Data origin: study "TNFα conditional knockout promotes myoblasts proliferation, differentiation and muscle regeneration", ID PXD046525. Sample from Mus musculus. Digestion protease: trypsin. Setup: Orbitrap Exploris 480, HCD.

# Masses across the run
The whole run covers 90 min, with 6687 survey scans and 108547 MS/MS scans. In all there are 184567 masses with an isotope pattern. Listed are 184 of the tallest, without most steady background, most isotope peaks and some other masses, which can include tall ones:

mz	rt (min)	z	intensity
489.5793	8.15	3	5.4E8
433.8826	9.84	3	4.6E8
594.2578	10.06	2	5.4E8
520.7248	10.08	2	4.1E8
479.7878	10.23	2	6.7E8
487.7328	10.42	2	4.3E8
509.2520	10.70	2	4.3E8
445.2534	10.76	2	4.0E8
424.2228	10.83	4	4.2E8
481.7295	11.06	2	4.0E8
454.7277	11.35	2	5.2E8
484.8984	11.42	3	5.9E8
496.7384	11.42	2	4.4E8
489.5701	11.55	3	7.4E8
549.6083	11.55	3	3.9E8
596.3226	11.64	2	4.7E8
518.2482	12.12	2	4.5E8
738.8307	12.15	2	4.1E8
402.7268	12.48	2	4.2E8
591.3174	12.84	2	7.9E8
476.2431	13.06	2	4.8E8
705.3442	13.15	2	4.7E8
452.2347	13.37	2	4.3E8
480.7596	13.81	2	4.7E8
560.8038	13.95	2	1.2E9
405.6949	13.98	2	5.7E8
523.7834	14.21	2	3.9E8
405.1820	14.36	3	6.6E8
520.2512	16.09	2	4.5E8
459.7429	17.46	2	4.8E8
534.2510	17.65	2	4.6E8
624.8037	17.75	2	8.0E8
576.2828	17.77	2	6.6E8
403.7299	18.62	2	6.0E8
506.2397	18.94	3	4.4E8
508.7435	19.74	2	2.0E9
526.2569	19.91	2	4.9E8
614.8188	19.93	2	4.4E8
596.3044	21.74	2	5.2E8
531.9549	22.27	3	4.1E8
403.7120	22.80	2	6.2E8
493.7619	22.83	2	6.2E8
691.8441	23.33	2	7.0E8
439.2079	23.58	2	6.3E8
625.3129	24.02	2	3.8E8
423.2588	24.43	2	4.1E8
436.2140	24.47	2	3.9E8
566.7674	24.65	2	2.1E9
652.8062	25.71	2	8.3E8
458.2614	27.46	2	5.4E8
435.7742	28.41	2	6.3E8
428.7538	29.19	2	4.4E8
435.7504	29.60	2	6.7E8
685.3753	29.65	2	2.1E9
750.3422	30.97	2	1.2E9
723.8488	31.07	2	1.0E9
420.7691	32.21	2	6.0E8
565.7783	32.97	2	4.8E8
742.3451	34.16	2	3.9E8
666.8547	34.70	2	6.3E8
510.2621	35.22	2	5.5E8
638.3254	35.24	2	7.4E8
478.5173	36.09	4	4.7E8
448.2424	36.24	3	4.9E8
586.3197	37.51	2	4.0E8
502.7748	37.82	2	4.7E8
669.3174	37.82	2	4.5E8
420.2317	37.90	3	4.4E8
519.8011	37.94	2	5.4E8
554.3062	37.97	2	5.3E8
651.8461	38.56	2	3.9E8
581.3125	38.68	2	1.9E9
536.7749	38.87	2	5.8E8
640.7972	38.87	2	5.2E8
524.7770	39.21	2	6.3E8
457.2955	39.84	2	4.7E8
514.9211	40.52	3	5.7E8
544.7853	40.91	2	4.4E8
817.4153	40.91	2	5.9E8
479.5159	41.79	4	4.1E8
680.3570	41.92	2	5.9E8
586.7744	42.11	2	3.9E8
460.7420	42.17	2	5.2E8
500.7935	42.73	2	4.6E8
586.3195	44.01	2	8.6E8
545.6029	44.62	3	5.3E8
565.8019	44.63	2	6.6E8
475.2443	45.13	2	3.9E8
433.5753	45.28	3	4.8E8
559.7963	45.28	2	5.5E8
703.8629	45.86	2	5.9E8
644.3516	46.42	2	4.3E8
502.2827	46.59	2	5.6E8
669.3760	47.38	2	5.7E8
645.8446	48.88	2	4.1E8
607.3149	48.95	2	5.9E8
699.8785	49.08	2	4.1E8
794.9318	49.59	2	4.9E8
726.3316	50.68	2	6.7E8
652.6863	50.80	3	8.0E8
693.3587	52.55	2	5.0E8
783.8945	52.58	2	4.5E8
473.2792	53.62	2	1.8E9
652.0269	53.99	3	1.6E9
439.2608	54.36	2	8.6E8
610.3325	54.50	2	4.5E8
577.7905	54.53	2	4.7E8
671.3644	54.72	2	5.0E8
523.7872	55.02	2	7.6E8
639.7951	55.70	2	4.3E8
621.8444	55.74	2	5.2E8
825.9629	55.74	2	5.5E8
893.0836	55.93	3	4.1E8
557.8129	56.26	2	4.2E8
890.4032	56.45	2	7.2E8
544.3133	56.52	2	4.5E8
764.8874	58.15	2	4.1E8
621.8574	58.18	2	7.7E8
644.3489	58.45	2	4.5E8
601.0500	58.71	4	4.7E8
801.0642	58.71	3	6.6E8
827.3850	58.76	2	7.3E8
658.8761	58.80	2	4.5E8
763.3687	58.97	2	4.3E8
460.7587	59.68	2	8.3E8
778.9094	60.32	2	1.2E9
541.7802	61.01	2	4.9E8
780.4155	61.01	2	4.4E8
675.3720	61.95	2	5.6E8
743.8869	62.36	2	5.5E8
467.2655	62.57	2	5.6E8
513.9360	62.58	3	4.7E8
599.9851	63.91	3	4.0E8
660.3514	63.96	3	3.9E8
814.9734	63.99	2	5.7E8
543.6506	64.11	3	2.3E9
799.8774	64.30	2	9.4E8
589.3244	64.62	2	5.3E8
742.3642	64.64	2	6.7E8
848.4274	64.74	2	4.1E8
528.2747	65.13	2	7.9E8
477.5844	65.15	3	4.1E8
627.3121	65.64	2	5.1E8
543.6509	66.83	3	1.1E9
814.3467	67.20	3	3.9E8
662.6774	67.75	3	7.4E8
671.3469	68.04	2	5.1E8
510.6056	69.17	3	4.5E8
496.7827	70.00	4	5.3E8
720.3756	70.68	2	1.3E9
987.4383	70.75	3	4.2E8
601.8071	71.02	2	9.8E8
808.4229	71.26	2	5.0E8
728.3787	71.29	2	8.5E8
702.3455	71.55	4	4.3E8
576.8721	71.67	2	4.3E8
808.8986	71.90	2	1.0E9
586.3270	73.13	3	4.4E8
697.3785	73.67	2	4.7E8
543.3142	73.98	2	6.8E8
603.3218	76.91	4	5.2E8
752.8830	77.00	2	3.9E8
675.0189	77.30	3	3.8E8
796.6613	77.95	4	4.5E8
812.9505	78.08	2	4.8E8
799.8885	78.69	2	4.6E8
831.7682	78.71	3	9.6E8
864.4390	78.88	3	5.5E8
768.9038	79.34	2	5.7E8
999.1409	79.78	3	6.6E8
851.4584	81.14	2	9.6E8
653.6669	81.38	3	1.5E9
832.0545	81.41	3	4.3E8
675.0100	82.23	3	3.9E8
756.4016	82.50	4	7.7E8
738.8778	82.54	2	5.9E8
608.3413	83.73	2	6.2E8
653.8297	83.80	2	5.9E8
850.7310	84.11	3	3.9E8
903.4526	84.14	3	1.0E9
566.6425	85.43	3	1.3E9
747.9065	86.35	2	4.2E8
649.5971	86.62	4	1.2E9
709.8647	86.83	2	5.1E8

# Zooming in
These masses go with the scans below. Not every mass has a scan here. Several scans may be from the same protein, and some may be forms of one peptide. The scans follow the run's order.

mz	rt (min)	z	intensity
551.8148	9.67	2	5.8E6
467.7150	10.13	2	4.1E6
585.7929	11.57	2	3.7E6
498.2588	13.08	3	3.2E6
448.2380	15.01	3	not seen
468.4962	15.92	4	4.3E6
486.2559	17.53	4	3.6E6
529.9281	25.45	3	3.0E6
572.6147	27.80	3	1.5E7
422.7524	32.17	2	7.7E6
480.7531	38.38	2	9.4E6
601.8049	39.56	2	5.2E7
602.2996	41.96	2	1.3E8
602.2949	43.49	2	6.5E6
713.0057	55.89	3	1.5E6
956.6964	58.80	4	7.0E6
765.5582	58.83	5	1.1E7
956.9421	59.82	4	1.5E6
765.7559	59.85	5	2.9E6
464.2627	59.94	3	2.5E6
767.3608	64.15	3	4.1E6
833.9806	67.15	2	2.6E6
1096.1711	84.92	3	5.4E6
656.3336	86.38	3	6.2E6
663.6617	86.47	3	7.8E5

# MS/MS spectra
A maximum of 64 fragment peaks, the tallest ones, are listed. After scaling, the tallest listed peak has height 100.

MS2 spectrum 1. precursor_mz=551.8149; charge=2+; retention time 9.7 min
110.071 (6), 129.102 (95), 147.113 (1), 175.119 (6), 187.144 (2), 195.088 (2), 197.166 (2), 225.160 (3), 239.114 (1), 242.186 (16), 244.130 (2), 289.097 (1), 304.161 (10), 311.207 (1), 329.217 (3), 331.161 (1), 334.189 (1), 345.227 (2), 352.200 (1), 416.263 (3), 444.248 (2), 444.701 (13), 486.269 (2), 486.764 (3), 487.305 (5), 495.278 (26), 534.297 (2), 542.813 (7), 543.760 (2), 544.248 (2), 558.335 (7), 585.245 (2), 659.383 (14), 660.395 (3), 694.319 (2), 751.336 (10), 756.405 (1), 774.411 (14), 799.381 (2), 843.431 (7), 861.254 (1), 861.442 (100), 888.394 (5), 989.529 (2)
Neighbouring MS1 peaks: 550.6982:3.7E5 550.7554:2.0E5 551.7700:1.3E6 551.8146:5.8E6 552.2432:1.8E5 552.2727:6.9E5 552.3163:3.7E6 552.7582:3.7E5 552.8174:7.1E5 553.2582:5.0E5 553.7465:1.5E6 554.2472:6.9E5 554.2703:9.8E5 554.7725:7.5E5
Identified fragments:
- y9, 861.442
- y10++, 495.278
- b2, 242.186
- y8, 774.411
- y7, 659.383
- prec-H2O++, 542.813
- y6, 558.335
- y9-H2O, 843.431
- y1, 175.119
- y5, 487.305
- b3, 329.217
- y10-NH3++, 486.764
- y4, 416.263
- b2-NH3, 225.160
- y10-H2O++, 486.269
- b4, 444.248
- y10, 989.529
- internal TAA, 244.130
- y3, 345.227
- internal KSD, 331.161
- y8-H2O, 756.405
- b3-H2O, 311.207
Match: LKSDTAAAAVR
Posterior probability: 99%
Probably mixed in: ITHGQFDER [z=2] - y2 304.161, b3 352.200, y5 694.319, y6 751.336, y7 888.394

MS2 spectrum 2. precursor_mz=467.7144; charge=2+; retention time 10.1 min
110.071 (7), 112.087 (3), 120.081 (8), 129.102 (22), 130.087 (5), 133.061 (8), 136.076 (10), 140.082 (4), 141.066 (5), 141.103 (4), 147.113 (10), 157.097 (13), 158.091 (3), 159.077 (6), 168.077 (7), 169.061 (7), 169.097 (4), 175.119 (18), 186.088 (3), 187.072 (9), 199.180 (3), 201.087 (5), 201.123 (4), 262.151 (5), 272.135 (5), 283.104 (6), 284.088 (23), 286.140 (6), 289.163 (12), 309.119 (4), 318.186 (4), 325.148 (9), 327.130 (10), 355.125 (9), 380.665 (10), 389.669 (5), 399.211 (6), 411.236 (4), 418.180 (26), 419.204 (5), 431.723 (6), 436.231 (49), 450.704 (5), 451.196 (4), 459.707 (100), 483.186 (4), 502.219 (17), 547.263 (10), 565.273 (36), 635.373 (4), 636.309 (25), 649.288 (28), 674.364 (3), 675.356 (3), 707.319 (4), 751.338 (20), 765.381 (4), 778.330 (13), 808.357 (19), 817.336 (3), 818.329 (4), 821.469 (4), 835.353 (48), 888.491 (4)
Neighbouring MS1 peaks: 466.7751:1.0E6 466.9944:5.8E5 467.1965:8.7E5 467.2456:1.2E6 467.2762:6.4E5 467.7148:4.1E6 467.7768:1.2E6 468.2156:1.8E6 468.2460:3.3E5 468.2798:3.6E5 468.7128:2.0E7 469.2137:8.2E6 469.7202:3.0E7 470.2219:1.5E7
Identified fragments:
- y7, 835.353
- y5, 649.288
- y7++, 418.180
- a2, 129.102
- y1, 175.119
- y4, 502.219
- b2, 157.097
- y6, 778.330
- y5++, 325.148
- imm. F, 120.081
- imm. H, 110.071
- b3, 286.140
- y3, 399.211
- y6++, 389.669
- y2, 262.151
- y7-NH3, 818.329
- y1-NH3, 158.091
- y7-H2O, 817.336
- imm. R-NH3, 112.087
Match: VGEFCHSR
Posterior probability: 99%

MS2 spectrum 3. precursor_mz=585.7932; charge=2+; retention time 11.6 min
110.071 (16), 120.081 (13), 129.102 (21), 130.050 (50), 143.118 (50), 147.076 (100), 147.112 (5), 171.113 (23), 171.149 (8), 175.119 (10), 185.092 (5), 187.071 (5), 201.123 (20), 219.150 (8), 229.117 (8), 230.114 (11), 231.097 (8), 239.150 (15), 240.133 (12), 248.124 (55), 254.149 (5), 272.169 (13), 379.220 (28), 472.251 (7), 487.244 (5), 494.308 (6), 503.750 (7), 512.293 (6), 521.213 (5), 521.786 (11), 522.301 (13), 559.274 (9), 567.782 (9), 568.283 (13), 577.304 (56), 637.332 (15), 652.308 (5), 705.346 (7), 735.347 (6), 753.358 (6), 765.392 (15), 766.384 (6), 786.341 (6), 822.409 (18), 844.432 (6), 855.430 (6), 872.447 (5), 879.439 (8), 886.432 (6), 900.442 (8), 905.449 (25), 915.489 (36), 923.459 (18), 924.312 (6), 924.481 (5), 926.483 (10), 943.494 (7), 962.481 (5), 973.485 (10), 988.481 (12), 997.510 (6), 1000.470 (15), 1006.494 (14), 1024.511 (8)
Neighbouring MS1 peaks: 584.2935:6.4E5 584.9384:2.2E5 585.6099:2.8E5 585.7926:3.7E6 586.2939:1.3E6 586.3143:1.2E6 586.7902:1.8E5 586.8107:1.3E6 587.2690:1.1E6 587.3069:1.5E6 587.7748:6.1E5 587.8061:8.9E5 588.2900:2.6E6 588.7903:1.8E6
Identified fragments:
- y1, 147.076
- y2, 248.124
- a2, 143.118
- y1-NH3, 130.050
- b9-H2O, 905.449
- b2, 171.113
- internal VT, 201.123
- b8, 822.409
- b9, 923.459
- imm. H, 110.071
- b7, 765.392
- b6, 637.332
- y9, 1000.470
- b10-H2O, 1006.494
- b5, 522.301
- y2-H2O, 230.114
- y2-NH3, 231.097
- b10, 1024.511
- b10-H2O++, 503.750
- a5, 494.308
- y7, 786.341
- b3-H2O, 254.149
Match: AVTLHDQGTTQ
Posterior probability: 99%

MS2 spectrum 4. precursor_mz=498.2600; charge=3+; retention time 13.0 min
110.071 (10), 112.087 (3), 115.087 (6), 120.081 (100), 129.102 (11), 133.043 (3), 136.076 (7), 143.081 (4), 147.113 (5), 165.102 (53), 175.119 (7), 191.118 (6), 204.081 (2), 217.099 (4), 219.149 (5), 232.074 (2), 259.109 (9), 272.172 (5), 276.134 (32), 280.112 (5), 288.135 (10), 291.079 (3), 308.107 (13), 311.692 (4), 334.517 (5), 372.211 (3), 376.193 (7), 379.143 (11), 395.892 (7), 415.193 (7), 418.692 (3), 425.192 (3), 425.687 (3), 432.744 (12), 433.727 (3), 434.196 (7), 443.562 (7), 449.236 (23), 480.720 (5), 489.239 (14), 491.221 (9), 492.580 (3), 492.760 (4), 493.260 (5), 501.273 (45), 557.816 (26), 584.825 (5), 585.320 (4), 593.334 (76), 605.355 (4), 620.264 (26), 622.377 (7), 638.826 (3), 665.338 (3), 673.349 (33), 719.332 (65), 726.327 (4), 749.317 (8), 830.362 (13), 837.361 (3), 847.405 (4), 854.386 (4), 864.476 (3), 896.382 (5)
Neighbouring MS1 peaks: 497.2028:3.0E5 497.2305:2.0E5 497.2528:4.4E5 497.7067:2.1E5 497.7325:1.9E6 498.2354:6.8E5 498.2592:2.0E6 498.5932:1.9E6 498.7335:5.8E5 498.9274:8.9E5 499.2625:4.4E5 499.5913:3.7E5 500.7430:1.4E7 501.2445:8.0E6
Identified fragments:
- imm. F, 120.081
- y10++, 593.334
- y8++, 501.273
- y11++, 673.349
- y9++, 557.816
- y11+++, 449.236
- b2, 308.107
- y7++, 432.744
- b3, 379.143
- imm. H, 110.071
- y5, 622.377
- y1, 175.119
- y10+++, 395.892
- y2, 272.172
- y8-NH3++ M+1, 493.260
- y10-NH3++, 584.825
- a2, 280.112
- y8-NH3++, 492.760
- y5-NH3, 605.355
- y5++, 311.692
- imm. C(cam), 133.043
- y9+++, 372.211
- imm. R-NH3, 112.087
- prec-NH3+++, 492.580
- y7, 864.476
- internal C[Carbamidomethyl]A, 232.074
- internal C[Carbamidomethyl]A-CO, 204.081
Match: FC[Carbamidomethyl]ALHNQPPRPR
Posterior probability: 99%

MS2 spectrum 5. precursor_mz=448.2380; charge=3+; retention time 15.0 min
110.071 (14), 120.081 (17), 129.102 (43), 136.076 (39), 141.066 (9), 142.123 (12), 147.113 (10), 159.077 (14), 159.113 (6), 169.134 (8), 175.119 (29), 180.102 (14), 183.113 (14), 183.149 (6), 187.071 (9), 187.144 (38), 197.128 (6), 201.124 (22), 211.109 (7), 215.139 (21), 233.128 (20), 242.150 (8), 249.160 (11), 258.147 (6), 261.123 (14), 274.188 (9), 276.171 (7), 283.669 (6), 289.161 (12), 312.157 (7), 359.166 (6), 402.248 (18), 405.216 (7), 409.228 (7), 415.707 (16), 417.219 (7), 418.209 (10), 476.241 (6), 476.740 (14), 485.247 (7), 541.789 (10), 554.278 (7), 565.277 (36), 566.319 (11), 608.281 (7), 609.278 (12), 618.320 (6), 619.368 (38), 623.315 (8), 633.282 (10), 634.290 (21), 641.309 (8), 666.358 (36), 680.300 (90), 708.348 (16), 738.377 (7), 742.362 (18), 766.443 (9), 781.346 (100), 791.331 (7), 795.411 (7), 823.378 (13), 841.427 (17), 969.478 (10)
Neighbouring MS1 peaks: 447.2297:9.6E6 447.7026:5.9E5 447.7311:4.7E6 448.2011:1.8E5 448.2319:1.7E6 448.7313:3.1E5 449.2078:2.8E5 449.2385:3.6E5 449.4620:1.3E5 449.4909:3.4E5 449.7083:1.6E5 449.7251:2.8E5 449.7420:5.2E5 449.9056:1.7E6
Identified fragments:
- imm. Y, 136.076
- y1, 175.119
- a2, 233.128
- y6, 742.362
- y7, 841.427
- imm. H, 110.071
- b2, 261.123
- y2, 289.161
- y9++, 541.789
- y8, 969.478
- y10++, 623.315
- y5, 641.309
- y3, 417.219
- y5-H2O++, 312.157
- internal YIQ, 405.216
- y4, 554.278
- y8++, 485.247
- y8-H2O++, 476.241
Match: PYIQVTSHQNR
Posterior probability: 90%

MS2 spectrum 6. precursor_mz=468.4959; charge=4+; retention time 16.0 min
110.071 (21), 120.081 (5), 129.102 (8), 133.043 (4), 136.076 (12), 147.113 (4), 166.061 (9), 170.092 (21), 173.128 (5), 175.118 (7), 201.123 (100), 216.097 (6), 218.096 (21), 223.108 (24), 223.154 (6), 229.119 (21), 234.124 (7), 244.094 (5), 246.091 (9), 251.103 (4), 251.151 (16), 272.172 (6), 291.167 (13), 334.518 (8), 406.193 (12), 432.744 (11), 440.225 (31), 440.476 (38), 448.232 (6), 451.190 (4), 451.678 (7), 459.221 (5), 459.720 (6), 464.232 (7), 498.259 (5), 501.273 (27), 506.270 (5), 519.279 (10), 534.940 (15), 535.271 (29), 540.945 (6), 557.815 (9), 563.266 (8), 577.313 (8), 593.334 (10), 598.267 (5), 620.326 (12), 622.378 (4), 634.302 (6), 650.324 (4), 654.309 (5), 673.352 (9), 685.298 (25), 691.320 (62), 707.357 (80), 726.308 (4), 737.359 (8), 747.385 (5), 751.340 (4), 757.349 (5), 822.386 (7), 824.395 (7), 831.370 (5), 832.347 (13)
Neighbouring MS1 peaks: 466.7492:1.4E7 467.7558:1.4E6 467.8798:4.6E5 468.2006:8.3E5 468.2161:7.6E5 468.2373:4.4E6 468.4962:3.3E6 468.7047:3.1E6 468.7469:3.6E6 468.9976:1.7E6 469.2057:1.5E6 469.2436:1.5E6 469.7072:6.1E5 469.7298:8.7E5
Relative to scan 4, this peptide measures about 378.20 Da heavier. Shared peaks include that scan's y1, y2, y5, y7++, y8++, y9++, y10++ and y11++. Moved by the same mass: scan 4's b3 to 757.349 (b6 here).
Identified fragments:
- y14++++ M+1, 440.476
- y14++++, 440.225
- y8++, 501.273
- imm. H, 110.071
- b2, 251.151
- y7++, 432.744
- y10++, 593.334
- y11++, 673.352
- y9++, 557.815
- y8+++, 334.518
- y1, 175.118
- a2, 223.154
- y2, 272.172
- y13+++, 540.945
- y12+++, 498.259
- b6, 757.349
- imm. F, 120.081
- imm. C(cam), 133.043
- y5, 622.378
Match: LHQFC[Carbamidomethyl]ALHNQPPRPR
Posterior probability: 99%

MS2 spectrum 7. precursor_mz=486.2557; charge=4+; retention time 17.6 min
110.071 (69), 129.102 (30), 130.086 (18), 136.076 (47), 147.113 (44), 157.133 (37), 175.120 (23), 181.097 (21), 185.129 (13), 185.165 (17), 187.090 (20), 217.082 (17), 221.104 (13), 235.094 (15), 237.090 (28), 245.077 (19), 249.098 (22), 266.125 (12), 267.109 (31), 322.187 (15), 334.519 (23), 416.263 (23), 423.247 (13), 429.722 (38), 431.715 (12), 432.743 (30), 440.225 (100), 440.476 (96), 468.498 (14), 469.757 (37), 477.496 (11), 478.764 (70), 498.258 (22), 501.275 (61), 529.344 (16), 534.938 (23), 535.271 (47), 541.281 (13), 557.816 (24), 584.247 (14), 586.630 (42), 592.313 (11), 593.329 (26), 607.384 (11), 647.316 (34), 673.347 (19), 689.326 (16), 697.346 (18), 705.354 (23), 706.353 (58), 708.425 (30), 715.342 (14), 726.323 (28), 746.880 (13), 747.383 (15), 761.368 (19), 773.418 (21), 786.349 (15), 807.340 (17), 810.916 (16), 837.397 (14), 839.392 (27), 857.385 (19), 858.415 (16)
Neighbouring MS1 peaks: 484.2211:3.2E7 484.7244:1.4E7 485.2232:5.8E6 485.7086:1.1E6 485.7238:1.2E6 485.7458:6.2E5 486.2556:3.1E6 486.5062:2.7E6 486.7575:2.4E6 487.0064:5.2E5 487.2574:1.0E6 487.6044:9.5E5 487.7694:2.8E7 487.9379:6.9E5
Compared with scan 6, this peptide measures about 71.04 Da heavier. The peaks in common include that scan's y7++, y8++, y8+++, y9++, y10++, y11++, y12+++ and y14++++. Moved by the same mass: scan 6's b2 to 322.187 (b3 here).
Identified fragments:
- y14++++, 440.225
- y14++++ M+1, 440.476
- imm. H, 110.071
- y8++, 501.275
- y14+++, 586.630
- a2, 157.133
- y7++, 432.743
- y10++, 593.329
- y9++, 557.816
- y8+++, 334.519
- y1, 175.120
- y12+++, 498.258
- y11++, 673.347
- y13++, 810.916
- b3, 322.187
- y12++ M+1, 747.383
- y15++++, 468.498
- y12++, 746.880
- b2, 185.129
Match: ALHQFC[Carbamidomethyl]ALHNQPPRPR
Posterior probability: 99%

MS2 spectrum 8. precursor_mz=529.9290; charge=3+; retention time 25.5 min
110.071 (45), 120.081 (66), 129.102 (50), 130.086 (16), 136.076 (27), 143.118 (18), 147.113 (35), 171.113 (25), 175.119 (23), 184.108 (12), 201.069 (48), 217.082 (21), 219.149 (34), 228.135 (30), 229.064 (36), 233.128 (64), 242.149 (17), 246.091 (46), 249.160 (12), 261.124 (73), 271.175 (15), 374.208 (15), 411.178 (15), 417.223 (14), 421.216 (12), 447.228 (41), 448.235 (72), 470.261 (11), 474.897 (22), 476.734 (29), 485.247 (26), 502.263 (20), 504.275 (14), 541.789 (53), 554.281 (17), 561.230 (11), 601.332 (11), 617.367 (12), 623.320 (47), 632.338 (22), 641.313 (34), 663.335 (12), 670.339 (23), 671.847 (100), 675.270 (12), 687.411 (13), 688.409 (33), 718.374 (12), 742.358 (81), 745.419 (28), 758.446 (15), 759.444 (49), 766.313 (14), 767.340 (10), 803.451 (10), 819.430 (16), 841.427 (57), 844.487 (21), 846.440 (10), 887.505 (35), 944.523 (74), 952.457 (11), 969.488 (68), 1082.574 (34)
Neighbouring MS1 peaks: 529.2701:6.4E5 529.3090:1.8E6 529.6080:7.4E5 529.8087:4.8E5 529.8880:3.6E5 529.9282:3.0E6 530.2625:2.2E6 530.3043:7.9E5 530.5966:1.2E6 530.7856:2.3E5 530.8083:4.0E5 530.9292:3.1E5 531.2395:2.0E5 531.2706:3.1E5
Compared with scan 5, this peptide measures about 245.07 Da heavier. Shared peaks include that scan's y4, y5, y6, y7, y8, y8++, y9++ and y10++.
Identified fragments:
- y11++, 671.847
- y6, 742.358
- y11+++, 448.235
- y8, 969.488
- y7, 841.427
- y9++, 541.789
- y10++, 623.320
- b2, 246.091
- imm. H, 110.071
- b2-NH3, 229.064
- y9, 1082.574
- y5, 641.313
- y8-NH3++, 476.734
- imm. Y, 136.076
- y8++, 485.247
- y1, 175.119
- internal PYIQ, 502.263
- y4, 554.281
- internal PYI, 374.208
- y3, 417.223
- y11-NH3++, 663.335
- y7++, 421.216
- internal PYIQV, 601.332
- y8-NH3, 952.457
Match: MNPYIQVTSHQNR
Posterior probability: 99%

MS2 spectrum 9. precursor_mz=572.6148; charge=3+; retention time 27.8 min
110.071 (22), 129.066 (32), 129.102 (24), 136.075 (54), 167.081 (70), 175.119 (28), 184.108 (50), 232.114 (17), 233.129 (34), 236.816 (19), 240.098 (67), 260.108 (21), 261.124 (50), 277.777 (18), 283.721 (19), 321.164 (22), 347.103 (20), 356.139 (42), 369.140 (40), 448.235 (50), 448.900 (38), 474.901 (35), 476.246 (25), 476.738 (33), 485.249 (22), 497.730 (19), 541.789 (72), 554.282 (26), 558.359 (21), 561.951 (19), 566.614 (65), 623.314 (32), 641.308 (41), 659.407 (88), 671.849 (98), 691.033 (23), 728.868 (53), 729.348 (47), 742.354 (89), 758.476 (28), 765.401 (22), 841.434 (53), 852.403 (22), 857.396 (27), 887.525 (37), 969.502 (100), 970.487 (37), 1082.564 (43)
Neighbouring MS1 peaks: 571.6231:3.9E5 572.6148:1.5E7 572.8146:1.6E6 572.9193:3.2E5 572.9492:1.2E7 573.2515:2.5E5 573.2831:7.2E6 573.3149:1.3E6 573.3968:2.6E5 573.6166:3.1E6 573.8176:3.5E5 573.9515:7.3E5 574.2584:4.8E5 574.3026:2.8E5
Compared with scan 8, this peptide measures about 128.06 Da heavier. Shared peaks include scan 8's y7, y8, y8++, y9, y9++, y10++, y11++ and y11+++.
Identified fragments:
- y8, 969.502
- y11++, 671.849
- y6, 742.354
- y9++, 541.789
- prec-H2O+++, 566.614
- imm. Y, 136.075
- y12++, 728.868
- y7, 841.434
- internal PY, 261.124
- y11+++, 448.235
- b6-H2O, 729.348
- y9, 1082.564
- b3-H2O, 356.139
- y5, 641.308
- internal PY-CO, 233.129
- y8-NH3++, 476.738
- y10++, 623.314
- y1, 175.119
- b7-H2O, 857.396
- y4, 554.282
- y8-H2O++, 476.246
- y5++, 321.164
- imm. H, 110.071
- y8++, 485.249
- b2, 260.108
- a2, 232.114
Match: QMNPYIQVTSHQNR
Posterior probability: 99%
Probably mixed in: EQEVTALVQK [z=2] - y5 558.359, y6 659.407, y7 758.476, y8 887.525

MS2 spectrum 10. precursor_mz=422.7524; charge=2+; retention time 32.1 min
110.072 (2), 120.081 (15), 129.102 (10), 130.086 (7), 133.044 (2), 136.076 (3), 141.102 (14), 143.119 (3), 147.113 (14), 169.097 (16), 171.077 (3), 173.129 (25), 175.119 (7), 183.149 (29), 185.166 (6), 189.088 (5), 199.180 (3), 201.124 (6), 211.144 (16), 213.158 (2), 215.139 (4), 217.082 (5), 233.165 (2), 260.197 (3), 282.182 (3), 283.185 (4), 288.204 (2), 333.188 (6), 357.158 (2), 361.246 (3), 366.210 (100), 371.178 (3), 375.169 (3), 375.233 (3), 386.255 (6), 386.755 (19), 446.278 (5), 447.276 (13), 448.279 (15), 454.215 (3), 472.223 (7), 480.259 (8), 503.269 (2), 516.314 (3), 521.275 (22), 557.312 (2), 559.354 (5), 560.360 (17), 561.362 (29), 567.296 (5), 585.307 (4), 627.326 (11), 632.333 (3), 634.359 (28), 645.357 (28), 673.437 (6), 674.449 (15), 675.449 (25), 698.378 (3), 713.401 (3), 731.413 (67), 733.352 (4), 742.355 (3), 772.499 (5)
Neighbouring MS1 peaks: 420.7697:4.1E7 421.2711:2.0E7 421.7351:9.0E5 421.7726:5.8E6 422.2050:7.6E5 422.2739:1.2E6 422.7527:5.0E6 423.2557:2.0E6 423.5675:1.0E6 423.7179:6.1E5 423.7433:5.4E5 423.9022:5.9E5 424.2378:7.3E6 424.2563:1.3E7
Identified fragments:
- y6++, 366.210
- y6, 731.413
- a2, 183.149
- y5, 634.359
- y4, 521.275
- b2, 211.144
- y1, 147.113
- y1-H2O, 129.102
- y1-NH3, 130.086
- internal PIC[Carbamidomethyl]T, 472.223
- b5-H2O, 567.296
- b5, 585.307
- internal TL, 215.139
- internal PIC[Carbamidomethyl], 371.178
- y2, 260.197
- y3, 361.246
- internal IC[Carbamidomethyl]T, 375.169
- y6-H2O, 713.401
- a5, 557.312
- internal IC[Carbamidomethyl]T-H2O, 357.158
- y4-H2O, 503.269
- imm. C(cam), 133.044
Match: IPIC[Carbamidomethyl]TLK
Posterior probability: 98%

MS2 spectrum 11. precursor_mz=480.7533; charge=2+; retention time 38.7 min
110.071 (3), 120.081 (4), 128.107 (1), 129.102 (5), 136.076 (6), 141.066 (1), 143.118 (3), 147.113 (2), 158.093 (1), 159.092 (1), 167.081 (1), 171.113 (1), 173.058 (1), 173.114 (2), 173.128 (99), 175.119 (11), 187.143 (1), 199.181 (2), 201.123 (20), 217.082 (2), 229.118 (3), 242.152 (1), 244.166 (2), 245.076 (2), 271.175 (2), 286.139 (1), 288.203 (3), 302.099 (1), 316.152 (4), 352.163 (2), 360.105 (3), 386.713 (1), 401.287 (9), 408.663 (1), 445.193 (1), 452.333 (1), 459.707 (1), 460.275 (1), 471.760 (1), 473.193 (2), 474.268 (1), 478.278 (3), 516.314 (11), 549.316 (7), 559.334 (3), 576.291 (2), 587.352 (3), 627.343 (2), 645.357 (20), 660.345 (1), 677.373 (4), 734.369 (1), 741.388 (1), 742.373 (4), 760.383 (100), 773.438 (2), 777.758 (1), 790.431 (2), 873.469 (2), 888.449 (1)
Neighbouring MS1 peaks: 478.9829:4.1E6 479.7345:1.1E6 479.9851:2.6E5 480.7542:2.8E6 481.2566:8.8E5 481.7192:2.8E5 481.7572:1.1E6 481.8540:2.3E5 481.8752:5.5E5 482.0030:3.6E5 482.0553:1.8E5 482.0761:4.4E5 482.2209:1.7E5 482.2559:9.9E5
Identified fragments:
- y6, 760.383
- a2, 173.128
- b2, 201.123
- y5, 645.357
- y4, 516.314
- y1, 175.119
- y3, 401.287
- b3, 316.152
- y6-H2O, 742.373
- internal DED, 360.105
- y2, 288.203
- internal LD, 229.118
- internal DE, 245.076
- y7, 873.469
- y2-NH3, 271.175
- y5-H2O, 627.343
- internal DE-CO, 217.082
- b4, 445.193
- y1-NH3, 158.093
Match: SLDEDLIR
Posterior probability: 99%

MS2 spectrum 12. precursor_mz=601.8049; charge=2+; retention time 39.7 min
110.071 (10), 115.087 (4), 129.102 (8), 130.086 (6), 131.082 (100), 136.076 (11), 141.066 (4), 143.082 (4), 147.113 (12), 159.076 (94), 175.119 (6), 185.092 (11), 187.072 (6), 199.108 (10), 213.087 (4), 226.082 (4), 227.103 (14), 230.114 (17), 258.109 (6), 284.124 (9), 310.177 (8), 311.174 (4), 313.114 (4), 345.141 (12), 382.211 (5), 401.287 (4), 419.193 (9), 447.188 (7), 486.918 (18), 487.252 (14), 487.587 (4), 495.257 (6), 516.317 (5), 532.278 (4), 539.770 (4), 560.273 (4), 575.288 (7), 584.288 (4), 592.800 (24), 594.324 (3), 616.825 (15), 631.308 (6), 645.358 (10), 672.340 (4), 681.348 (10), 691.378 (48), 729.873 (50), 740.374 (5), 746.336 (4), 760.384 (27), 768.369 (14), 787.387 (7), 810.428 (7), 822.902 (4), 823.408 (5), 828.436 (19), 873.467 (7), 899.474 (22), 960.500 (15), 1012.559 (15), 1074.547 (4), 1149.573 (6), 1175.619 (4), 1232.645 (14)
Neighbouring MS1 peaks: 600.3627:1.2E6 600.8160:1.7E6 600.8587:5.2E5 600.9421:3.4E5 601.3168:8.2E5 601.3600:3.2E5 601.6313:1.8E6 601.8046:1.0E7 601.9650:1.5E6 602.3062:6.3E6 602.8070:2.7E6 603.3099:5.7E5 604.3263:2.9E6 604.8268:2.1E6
Compared with scan 11, the neutral mass is about 242.10 Da heavier. Recurring here: that scan's y1, y3, y4, y5, y6 and y7.
Identified fragments:
- y6, 760.384
- prec-H2O++, 592.800
- y8, 960.500
- y5, 645.358
- y7, 873.467
- y1, 175.119
- y4, 516.317
- b3-NH3, 313.114
- y3, 401.287
- b2-NH3, 226.082
- y9, 1074.547
Match: QNSLDEDLIR
Posterior probability: 90%

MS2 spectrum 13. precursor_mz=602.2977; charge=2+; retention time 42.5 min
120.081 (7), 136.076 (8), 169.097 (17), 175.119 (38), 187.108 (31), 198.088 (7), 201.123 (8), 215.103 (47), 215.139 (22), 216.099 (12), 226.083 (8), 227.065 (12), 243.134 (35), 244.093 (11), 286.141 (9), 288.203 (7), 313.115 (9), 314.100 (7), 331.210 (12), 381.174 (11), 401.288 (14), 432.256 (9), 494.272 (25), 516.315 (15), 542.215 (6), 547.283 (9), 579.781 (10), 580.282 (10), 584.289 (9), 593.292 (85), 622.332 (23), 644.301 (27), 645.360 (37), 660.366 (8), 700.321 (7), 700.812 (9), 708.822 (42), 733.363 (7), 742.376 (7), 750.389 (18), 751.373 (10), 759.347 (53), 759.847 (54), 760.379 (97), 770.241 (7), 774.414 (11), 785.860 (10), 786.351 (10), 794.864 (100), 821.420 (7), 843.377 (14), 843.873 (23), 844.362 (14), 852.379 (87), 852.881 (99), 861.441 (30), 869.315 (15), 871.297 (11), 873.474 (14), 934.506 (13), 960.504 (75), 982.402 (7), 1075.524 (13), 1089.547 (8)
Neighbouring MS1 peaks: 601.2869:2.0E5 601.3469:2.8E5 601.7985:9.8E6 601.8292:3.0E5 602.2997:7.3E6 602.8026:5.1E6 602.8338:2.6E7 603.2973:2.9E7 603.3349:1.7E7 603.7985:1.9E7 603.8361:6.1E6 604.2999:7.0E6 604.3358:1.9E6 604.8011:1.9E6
Compared with scan 12, the neutral mass is about 0.99 Da heavier. Recurring here: scan 12's y1, y3, y4, y5, y6, y7 and y8. Shifted by that mass: that scan's y9 to 1075.524.
Identified fragments:
- y6, 760.379
- prec-H2O++, 593.292
- y8, 960.504
- y1, 175.119
- y5, 645.360
- y4, 516.315
- y3, 401.288
- y7, 873.474
- y9, 1075.524
- a2, 216.099
- b2-NH3, 227.065
- b2, 244.093
- b3-H2O, 313.115
- b2-H2O, 226.083
- b3-NH3, 314.100
- y2, 288.203
- y6-H2O, 742.376
- b5-NH3, 542.215
Match: QN[Deamidated]SLDEDLIR
Posterior probability: 99%

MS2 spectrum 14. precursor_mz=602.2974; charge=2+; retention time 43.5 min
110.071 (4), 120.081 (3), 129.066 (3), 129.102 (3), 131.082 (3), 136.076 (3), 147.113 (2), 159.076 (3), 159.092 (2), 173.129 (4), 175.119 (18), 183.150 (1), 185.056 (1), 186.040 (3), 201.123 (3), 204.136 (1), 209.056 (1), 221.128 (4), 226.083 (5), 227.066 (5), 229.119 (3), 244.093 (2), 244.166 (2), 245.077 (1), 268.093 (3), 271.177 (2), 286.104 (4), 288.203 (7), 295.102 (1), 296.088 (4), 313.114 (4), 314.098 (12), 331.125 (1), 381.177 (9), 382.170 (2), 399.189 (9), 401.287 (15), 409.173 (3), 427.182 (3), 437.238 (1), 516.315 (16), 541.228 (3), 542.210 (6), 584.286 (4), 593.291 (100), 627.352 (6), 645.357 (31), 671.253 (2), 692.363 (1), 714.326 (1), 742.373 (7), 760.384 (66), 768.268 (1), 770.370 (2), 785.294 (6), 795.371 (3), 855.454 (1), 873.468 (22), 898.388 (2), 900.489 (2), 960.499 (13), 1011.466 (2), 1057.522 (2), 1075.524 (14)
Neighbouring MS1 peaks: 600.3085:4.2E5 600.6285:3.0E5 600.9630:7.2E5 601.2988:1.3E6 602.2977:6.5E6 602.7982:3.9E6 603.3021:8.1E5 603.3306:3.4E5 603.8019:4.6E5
Same precursor as scan 13. Recurring here: that scan's y2, y3, y4, y5, y6, y7, y8 and y9.
Identified fragments:
- prec-H2O++, 593.291
- y6, 760.384
- y5, 645.357
- y7, 873.468
- y1, 175.119
- y4, 516.315
- y3, 401.287
- y9, 1075.524
- y8, 960.499
- b3-NH3, 314.098
- y2, 288.203
- y6-H2O, 742.373
- b5-NH3, 542.210
- b7-H2O, 785.294
- y5-H2O, 627.352
- b2-H2O, 226.083
- b2-NH3, 227.066
- b3-H2O, 313.114
- internal SL-CO, 173.129
- b5-H2O, 541.228
- b4-NH3, 427.182
- internal LD, 229.119
- internal SL, 201.123
- b8-H2O, 898.388
- b2, 244.093
- y9-H2O, 1057.522
- b6-NH3, 671.253
- b9-H2O, 1011.466
- y2-NH3, 271.177
- internal DE, 245.077
- y7++, 437.238
- b3, 331.125
- y7-H2O, 855.454
Match: QN[Deamidated]SLDEDLIR
Posterior probability: 99%

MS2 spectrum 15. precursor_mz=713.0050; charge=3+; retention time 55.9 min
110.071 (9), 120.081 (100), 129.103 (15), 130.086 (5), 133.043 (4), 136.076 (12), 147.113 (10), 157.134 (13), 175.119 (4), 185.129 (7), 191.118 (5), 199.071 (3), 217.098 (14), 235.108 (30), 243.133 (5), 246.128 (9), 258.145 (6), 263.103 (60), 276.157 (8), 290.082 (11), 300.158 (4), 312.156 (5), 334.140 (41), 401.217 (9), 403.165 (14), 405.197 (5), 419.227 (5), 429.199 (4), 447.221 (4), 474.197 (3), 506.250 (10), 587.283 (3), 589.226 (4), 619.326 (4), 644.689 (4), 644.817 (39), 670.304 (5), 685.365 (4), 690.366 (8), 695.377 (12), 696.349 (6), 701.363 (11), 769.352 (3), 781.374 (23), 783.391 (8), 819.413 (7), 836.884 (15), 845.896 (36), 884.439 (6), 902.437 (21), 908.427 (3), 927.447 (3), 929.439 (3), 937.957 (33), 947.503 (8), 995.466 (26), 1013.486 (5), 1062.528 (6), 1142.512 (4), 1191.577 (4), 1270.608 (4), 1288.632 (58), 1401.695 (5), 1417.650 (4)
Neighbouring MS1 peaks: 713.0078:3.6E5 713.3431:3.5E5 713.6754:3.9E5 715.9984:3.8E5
Identified fragments:
- imm. F, 120.081
- b2, 263.103
- y11, 1288.632
- b3, 334.140
- y11++, 644.817
- y14++, 845.896
- y16++, 937.957
- a2, 235.108
- y17++, 995.466
- y13++, 781.374
- y15++, 902.437
- y1-H2O, 129.103
- y14-H2O++, 836.884
- internal LEC[Carbamidomethyl], 403.165
- internal AL-CO, 157.134
- y12++, 701.363
- internal EC[Carbamidomethyl], 290.082
- y1, 147.113
- y4, 506.250
- y8, 947.503
- y6, 690.366
- y2, 276.157
- internal AL, 185.129
- y7, 819.413
- y9, 1062.528
- y2-H2O, 258.145
- internal LE, 243.133
- a4, 419.227
- y12, 1401.695
- y3, 405.197
- internal PEDKEA, 670.304
- y1-NH3, 130.086
- y5, 619.326
- b4, 447.221
- imm. C(cam), 133.043
- y10, 1191.577
- internal DAL, 300.158
- y11-H2O, 1270.608
- internal DALE, 429.199
- y10-H2O++, 587.283
- y16-NH3++, 929.439
Match: FDALEC[Carbamidomethyl]LPEDKEALTEEK
Posterior probability: 99%

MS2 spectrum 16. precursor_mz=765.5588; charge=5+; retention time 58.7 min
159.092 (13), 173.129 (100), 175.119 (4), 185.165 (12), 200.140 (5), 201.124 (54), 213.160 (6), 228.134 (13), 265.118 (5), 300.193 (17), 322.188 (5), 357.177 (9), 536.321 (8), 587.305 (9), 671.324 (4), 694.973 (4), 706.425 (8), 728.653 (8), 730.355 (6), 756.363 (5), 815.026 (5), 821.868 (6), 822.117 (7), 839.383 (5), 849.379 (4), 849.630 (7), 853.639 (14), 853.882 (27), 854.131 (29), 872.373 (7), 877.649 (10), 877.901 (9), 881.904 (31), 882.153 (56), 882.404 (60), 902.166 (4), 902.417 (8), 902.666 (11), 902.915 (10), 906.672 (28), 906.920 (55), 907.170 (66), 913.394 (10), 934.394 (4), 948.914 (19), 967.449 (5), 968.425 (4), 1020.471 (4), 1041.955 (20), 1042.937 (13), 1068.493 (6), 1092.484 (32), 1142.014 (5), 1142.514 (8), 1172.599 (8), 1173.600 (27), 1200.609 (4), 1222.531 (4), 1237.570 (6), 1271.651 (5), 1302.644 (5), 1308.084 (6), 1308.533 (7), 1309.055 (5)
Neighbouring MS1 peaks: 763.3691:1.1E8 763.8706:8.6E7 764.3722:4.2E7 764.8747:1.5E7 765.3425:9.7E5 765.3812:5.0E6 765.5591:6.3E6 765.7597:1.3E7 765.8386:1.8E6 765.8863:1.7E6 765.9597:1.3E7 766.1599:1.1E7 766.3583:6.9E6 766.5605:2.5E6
Identified fragments:
- a2, 173.129
- b2, 201.124
- y16++, 1092.484
- y15++, 1041.955
- y14++, 948.914
- b3, 300.193
- imm. W, 159.092
- y13++, 913.394
- y16+++, 728.653
- y17++ M+1, 1142.514
- y20+++, 872.373
- y8, 1068.493
- y6, 839.383
- y17++, 1142.014
- y18+++, 815.026
- y7, 967.449
- y15+++, 694.973
- y1, 175.119
- y21+++, 934.394
Match: SLVLQRPQTWGDC[Carbamidomethyl]VTWAC[Carbamidomethyl]HHWHTQYC[Carbamidomethyl]NNIR
Posterior probability: 90%

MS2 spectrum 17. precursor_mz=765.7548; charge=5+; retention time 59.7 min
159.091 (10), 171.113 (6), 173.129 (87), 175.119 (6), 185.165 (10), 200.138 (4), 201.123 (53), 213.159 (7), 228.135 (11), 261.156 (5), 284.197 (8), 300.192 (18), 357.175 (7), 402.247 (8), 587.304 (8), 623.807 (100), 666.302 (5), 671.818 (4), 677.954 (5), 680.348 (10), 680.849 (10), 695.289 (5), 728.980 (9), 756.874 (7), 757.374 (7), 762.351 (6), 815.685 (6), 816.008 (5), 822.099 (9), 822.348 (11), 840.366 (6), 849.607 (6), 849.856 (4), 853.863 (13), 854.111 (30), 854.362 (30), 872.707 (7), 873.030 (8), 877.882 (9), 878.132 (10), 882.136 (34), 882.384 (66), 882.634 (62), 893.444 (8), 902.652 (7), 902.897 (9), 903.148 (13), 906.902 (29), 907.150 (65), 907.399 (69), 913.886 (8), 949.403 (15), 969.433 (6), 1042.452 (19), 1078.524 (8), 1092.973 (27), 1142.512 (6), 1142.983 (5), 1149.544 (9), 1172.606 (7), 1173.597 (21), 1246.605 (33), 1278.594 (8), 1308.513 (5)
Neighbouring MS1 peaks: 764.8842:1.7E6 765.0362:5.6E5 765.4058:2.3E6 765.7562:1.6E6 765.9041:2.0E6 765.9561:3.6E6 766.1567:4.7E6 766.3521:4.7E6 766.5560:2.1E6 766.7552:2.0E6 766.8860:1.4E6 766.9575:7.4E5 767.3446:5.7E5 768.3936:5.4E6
Relative to scan 16, this peptide measures about 0.98 Da heavier. Shared peaks include scan 16's b2, b3 and y1. Shifted by that mass, divided by the ion's charge: that scan's y6 to 840.366, y13++ to 913.886, y14++ to 949.403, y15++ to 1042.452, y15+++ to 695.289.
Identified fragments:
- a2, 173.129
- b2, 201.123
- y16++, 1092.973
- y15++, 1042.452
- b3, 300.192
- y14++, 949.403
- imm. W, 159.091
- y16+++, 728.980
- y13++, 913.886
- y3, 402.247
- y20+++, 872.707
- y17++, 1142.512
- y6, 840.366
- prec-NH3^5, 762.351
- y1, 175.119
- y15+++, 695.289
Match: SLVLQRPQTWGDC[Carbamidomethyl]VTWAC[Carbamidomethyl]HHWHTQYC[Carbamidomethyl]N[Deamidated]NIR
Posterior probability: 85%
Could also be: something else 15%

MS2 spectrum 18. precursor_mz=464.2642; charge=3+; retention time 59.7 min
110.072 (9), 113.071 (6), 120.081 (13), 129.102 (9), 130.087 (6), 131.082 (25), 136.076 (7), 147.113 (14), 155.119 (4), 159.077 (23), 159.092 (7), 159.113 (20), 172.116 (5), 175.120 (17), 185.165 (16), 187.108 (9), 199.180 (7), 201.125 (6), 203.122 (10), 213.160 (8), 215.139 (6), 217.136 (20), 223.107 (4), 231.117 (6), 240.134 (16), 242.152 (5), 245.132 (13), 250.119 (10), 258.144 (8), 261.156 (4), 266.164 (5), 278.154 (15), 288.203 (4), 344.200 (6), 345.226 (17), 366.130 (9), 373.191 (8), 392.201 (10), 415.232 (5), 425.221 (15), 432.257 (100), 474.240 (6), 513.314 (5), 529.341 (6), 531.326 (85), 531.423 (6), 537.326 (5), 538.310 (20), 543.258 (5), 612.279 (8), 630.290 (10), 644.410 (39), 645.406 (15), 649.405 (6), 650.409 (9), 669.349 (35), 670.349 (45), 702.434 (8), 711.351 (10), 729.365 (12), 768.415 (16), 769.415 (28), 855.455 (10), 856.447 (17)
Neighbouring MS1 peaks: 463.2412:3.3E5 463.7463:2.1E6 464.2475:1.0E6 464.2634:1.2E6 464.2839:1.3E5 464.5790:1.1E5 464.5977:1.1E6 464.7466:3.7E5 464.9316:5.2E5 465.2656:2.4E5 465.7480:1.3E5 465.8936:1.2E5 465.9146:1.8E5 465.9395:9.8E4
Identified fragments:
- y4, 432.257
- y5, 531.326
- y6, 644.410
- a2, 217.136
- y3, 345.226
- y1, 175.120
- internal SGL-H2O, 240.134
- b2, 245.132
- b7-H2O, 729.365
- b6-H2O, 630.290
- internal SGL, 258.144
- b3, 373.191
- b4, 474.240
- y5++, 266.164
- y5-H2O, 513.314
- y4-NH3, 415.232
- b5-H2O, 543.258
- y2, 288.203
Match: MLQTSSVLVSGLR
Posterior probability: 99%

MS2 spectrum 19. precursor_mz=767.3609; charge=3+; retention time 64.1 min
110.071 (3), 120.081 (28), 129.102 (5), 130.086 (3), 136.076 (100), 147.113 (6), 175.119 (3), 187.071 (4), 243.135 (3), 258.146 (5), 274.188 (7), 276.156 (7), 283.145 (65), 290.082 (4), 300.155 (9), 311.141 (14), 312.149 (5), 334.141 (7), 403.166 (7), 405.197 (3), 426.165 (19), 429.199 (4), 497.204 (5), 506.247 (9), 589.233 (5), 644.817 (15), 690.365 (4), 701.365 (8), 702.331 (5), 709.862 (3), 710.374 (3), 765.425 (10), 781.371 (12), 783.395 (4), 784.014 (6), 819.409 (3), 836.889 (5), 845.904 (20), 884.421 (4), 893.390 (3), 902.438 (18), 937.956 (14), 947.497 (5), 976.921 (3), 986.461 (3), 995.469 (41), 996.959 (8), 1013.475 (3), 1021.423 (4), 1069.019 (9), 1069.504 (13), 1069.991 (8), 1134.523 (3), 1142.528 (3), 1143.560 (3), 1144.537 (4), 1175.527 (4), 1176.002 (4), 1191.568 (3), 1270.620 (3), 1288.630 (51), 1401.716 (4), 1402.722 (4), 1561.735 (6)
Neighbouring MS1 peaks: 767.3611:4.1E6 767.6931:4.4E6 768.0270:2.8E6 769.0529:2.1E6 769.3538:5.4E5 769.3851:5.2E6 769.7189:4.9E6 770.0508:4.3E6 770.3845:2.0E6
Compared with scan 15, the neutral mass is about 163.07 Da heavier. Shared peaks include scan 15's y11++, y12, y12++, y13++, y14++, y15++, y16++ and y17++. Moved by the same mass: that scan's b2 to 426.165 (b3 here), b3 to 497.204 (b4 here).
Identified fragments:
- imm. Y, 136.076
- a2, 283.145
- y11, 1288.630
- y17++, 995.469
- imm. F, 120.081
- y14++, 845.904
- b3, 426.165
- y15++, 902.438
- y11++, 644.817
- y16++, 937.956
- b2, 311.141
- y13++, 781.371
- y18++, 1069.019
- y4, 506.247
- internal DAL, 300.155
- y12++, 701.365
- internal LEC[Carbamidomethyl], 403.166
- y2, 276.156
- internal FDA, 334.141
- y13, 1561.735
- y1, 147.113
- y1-H2O, 129.102
- y8, 947.497
- y14-H2O++, 836.889
- y2-H2O, 258.146
- b4, 497.204
- internal DALE, 429.199
- y12 M+1, 1402.722
- y12, 1401.716
- y6, 690.365
- internal DA, 187.071
- internal EC[Carbamidomethyl], 290.082
- y11-H2O, 1270.620
- y7, 819.409
- y10, 1191.568
- internal LE, 243.135
- y17-H2O++, 986.461
- y1-NH3, 130.086
- y3, 405.197
Match: YFDALEC[Carbamidomethyl]LPEDKEALTEEK
Posterior probability: 99%

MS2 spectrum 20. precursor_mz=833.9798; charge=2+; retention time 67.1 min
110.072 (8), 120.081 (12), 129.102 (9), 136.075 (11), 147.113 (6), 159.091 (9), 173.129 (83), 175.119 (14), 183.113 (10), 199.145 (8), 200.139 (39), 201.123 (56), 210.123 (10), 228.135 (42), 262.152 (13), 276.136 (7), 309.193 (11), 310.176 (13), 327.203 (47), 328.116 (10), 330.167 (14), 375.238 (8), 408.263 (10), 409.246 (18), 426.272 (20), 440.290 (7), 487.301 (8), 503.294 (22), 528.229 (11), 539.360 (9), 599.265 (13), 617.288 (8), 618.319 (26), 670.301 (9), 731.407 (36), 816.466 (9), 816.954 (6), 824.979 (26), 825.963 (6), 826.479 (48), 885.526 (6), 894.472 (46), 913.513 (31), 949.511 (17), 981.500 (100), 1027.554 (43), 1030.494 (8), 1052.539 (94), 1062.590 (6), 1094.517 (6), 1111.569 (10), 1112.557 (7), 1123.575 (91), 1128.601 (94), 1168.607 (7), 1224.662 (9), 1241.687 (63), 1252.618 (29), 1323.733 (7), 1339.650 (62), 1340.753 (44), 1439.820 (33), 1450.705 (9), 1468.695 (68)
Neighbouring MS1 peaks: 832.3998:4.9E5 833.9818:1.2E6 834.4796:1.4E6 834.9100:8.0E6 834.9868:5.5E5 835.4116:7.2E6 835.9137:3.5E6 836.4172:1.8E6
Identified fragments:
- y10, 1128.601
- y11, 1241.687
- y7, 826.479
- b3, 327.203
- y12, 1340.753
- y9, 1027.554
- b2, 228.135
- a2, 200.139
- y13, 1439.820
- y8, 913.513
- prec-H2O++, 824.979
- b4, 426.272
- b4-NH3, 409.246
- y1, 175.119
- b3-NH3, 310.176
- b3-H2O, 309.193
- b2-H2O, 210.123
- y10-NH3, 1111.569
- b4-H2O, 408.263
- y11-NH3, 1224.662
- b5, 539.360
- y4, 487.301
- internal VV, 199.145
- y12-NH3, 1323.733
Match: QVVVLTNSPLEAQLR
Posterior probability: 99%

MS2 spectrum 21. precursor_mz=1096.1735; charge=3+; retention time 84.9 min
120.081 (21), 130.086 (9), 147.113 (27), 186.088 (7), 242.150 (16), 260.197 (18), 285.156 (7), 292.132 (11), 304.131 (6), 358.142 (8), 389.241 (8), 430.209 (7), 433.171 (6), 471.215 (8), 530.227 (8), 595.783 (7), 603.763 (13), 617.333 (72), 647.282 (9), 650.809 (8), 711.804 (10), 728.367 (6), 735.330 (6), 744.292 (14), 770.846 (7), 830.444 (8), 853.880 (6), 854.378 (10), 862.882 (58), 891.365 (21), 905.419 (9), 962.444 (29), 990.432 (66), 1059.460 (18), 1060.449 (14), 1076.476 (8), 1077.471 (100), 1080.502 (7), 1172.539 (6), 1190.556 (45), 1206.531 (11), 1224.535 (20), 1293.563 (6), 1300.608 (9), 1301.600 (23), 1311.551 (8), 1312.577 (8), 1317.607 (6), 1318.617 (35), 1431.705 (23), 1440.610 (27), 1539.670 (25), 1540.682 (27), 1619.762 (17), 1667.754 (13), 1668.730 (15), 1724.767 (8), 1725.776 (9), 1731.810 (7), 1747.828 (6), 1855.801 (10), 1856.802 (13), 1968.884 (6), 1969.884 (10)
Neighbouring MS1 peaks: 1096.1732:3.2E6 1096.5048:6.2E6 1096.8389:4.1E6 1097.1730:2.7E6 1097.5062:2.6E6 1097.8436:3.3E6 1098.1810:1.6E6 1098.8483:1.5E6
Identified fragments:
- b10, 1077.471
- y5, 617.333
- b9, 990.432
- b16++, 862.882
- y10, 1190.556
- y11, 1318.617
- y8, 962.444
- b13, 1440.610
- b14 M+1, 1540.682
- y1, 147.113
- b14, 1539.670
- y12, 1431.705
- y11-NH3, 1301.600
- imm. F, 120.081
- b8, 891.365
- b11, 1224.535
- y2, 260.197
- b10-H2O, 1059.460
- y14, 1619.762
- internal IQ, 242.150
- y9-NH3, 1060.449
- b7, 744.292
- b11-H2O++, 603.763
- b17 M+1, 1856.802
- b11-H2O, 1206.531
- b17, 1855.801
- b13-H2O++, 711.804
- b18 M+1, 1969.884
- b16-H2O++ M+1, 854.378
- y11-H2O, 1300.608
- y7, 905.419
- b16 M+1, 1725.776
- y1-NH3, 130.086
- b12-H2O++, 647.282
- y11-H2O++, 650.809
- y3, 389.241
- internal PME, 358.142
- b10-H2O++, 530.227
- b16, 1724.767
- y10++, 595.783
- internal QG, 186.088
- internal QGMI, 430.209
- internal VQG, 285.156
- y6-NH3, 728.367
- y15, 1747.828
- b18, 1968.884
- b12-H2O, 1293.563
- y10-H2O, 1172.539
- b16-H2O++, 853.880
Match: HGFETGDFVSFSEVQGMIQLN[Deamidated]GC[Carbamidomethyl]QPMEIK
Posterior probability: 95%

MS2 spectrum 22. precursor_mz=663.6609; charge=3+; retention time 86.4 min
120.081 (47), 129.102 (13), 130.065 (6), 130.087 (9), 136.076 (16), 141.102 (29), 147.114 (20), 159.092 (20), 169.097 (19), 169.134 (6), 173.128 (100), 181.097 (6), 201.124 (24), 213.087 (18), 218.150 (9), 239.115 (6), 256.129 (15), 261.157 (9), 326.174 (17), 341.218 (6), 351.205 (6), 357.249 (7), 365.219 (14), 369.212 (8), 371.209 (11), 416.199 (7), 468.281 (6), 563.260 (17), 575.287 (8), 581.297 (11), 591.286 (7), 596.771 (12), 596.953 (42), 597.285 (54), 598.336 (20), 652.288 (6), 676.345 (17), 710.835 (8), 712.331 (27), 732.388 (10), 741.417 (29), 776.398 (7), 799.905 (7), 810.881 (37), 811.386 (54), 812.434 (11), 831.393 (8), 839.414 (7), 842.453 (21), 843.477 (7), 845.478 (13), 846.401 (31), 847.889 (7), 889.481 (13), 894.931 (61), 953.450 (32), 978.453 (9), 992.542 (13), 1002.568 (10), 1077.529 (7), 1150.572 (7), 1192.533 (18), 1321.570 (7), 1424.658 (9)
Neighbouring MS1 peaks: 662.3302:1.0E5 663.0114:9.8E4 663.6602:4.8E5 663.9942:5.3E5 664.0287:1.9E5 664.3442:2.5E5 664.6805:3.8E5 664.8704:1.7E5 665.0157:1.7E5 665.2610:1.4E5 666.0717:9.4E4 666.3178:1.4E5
Identified fragments:
- a2, 173.128
- y16++, 894.931
- y16+++ M+1, 597.285
- y7, 811.386
- imm. F, 120.081
- y16+++, 596.953
- y14++, 810.881
- y15++, 846.401
- internal PA-CO, 141.102
- y6, 712.331
- b2, 201.124
- y1, 147.114
- internal PA, 169.097
- y10, 1192.533
- internal VEP, 326.174
- internal PAS, 256.129
- y3, 365.219
- y1-H2O, 129.102
- y10++, 596.771
- y5, 581.297
- y2, 218.150
- y1-NH3, 130.087
- b4, 369.212
- y12++, 710.835
- y11, 1321.570
- y11-H2O++, 652.288
- internal PASLV, 468.281
- b4-H2O, 351.205
- a4, 341.218
Match: SLPASLVEPDFVMTDFAK with a sodium ion in place of a proton (+21.982 Da); the site is not settled
Posterior probability: 90%

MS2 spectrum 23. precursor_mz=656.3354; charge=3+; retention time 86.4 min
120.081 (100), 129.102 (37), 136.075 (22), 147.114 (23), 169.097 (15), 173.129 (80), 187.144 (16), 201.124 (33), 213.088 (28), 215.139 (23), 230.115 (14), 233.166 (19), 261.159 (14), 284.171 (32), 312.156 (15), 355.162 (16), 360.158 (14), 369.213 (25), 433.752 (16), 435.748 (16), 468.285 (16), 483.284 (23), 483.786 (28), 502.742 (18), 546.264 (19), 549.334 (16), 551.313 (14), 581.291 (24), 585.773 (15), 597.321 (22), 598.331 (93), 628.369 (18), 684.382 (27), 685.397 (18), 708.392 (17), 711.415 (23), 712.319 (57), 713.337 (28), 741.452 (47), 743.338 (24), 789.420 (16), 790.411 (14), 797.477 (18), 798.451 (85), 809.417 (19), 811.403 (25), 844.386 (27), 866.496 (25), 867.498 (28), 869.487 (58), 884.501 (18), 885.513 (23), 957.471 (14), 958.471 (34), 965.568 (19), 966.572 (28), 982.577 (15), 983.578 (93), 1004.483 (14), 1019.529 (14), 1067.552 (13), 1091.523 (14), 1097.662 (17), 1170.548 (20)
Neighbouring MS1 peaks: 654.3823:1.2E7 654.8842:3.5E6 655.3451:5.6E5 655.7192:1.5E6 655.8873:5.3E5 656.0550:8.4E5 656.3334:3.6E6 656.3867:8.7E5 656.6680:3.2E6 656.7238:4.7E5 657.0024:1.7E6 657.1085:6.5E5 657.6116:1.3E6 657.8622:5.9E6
Relative to scan 22, the neutral mass is about 21.98 Da lighter. Shared peaks include that scan's b2, b4, y1, y5, y6 and y7. Shifted by that mass, divided by the ion's charge: that scan's y10 to 1170.548, y10++ to 585.773.
Identified fragments:
- imm. F, 120.081
- a2, 173.129
- y6, 712.319
- y1-H2O, 129.102
- y8, 958.471
- b2, 201.124
- y7, 811.403
- b4, 369.213
- y5, 581.291
- y1, 147.114
- internal PASLVE, 597.321
- y10, 1170.548
- internal PASLV, 468.285
- y10++, 585.773
- b6-H2O, 551.313
- internal PDF, 360.158
Match: SLPASLVEPDFVMTDFAK
Posterior probability: 90%

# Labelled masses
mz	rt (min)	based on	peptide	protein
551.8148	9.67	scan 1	LKSDTAAAAVR	Uba1
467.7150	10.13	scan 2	VGEFCHSR	Uba1
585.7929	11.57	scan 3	AVTLHDQGTTQ	Uba1
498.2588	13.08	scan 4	FC[Carbamidomethyl]ALHNQPPRPR	Uba1
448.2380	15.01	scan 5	PYIQVTSHQNR	Uba1
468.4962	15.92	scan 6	LHQFC[Carbamidomethyl]ALHNQPPRPR	Uba1
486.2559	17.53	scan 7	ALHQFC[Carbamidomethyl]ALHNQPPRPR	Uba1
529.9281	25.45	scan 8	MNPYIQVTSHQNR	Uba1
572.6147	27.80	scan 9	QMNPYIQVTSHQNR	Uba1
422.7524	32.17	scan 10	IPIC[Carbamidomethyl]TLK	Uba1 (or a close relative)
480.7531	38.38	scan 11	SLDEDLIR	Uba1
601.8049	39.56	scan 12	QNSLDEDLIR	Uba1
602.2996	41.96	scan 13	QN[Deamidated]SLDEDLIR	Uba1
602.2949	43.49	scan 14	QN[Deamidated]SLDEDLIR	Uba1
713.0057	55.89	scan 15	FDALEC[Carbamidomethyl]LPEDKEALTEEK	Uba1
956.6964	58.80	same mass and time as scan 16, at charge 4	SLVLQRPQTWGDC[Carbamidomethyl]VTWAC[Carbamidomethyl]HHWHTQYC[Carbamidomethyl]NNIR	Uba1
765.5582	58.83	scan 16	SLVLQRPQTWGDC[Carbamidomethyl]VTWAC[Carbamidomethyl]HHWHTQYC[Carbamidomethyl]NNIR	Uba1
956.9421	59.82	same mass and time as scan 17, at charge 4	SLVLQRPQTWGDC[Carbamidomethyl]VTWAC[Carbamidomethyl]HHWHTQYC[Carbamidomethyl]N[Deamidated]NIR	Uba1
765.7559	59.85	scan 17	SLVLQRPQTWGDC[Carbamidomethyl]VTWAC[Carbamidomethyl]HHWHTQYC[Carbamidomethyl]N[Deamidated]NIR	Uba1
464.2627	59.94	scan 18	MLQTSSVLVSGLR	Uba1
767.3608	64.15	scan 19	YFDALEC[Carbamidomethyl]LPEDKEALTEEK	Uba1
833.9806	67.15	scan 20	QVVVLTNSPLEAQLR	Uba1
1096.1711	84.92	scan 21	HGFETGDFVSFSEVQGMIQLN[Deamidated]GC[Carbamidomethyl]QPMEIK	Uba1
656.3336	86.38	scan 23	SLPASLVEPDFVMTDFAK	Uba1
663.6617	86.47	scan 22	SLPASLVEPDFVMTDFAK + a sodium ion in place of a proton (+21.982 Da) (site open)	Uba1

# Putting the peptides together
- Scans 1, 2, 3, 4, 5, 6, 7, 8, 9, 10, 11, 12, 13, 14, 15, 16, 17, 18, 19, 20, 21, 22 and 23: 19 peptides of Ubiquitin-like modifier-activating enzyme 1 (Uba1, Q02053). These scans cover residues 69-81, 98-108, 160-182, 240-268, 305-322, 335-350, 375-384, 425-443, 527-551, 629-635 and 694-723 of its 1058 residues. 1 of the peptides could also come from a close relative.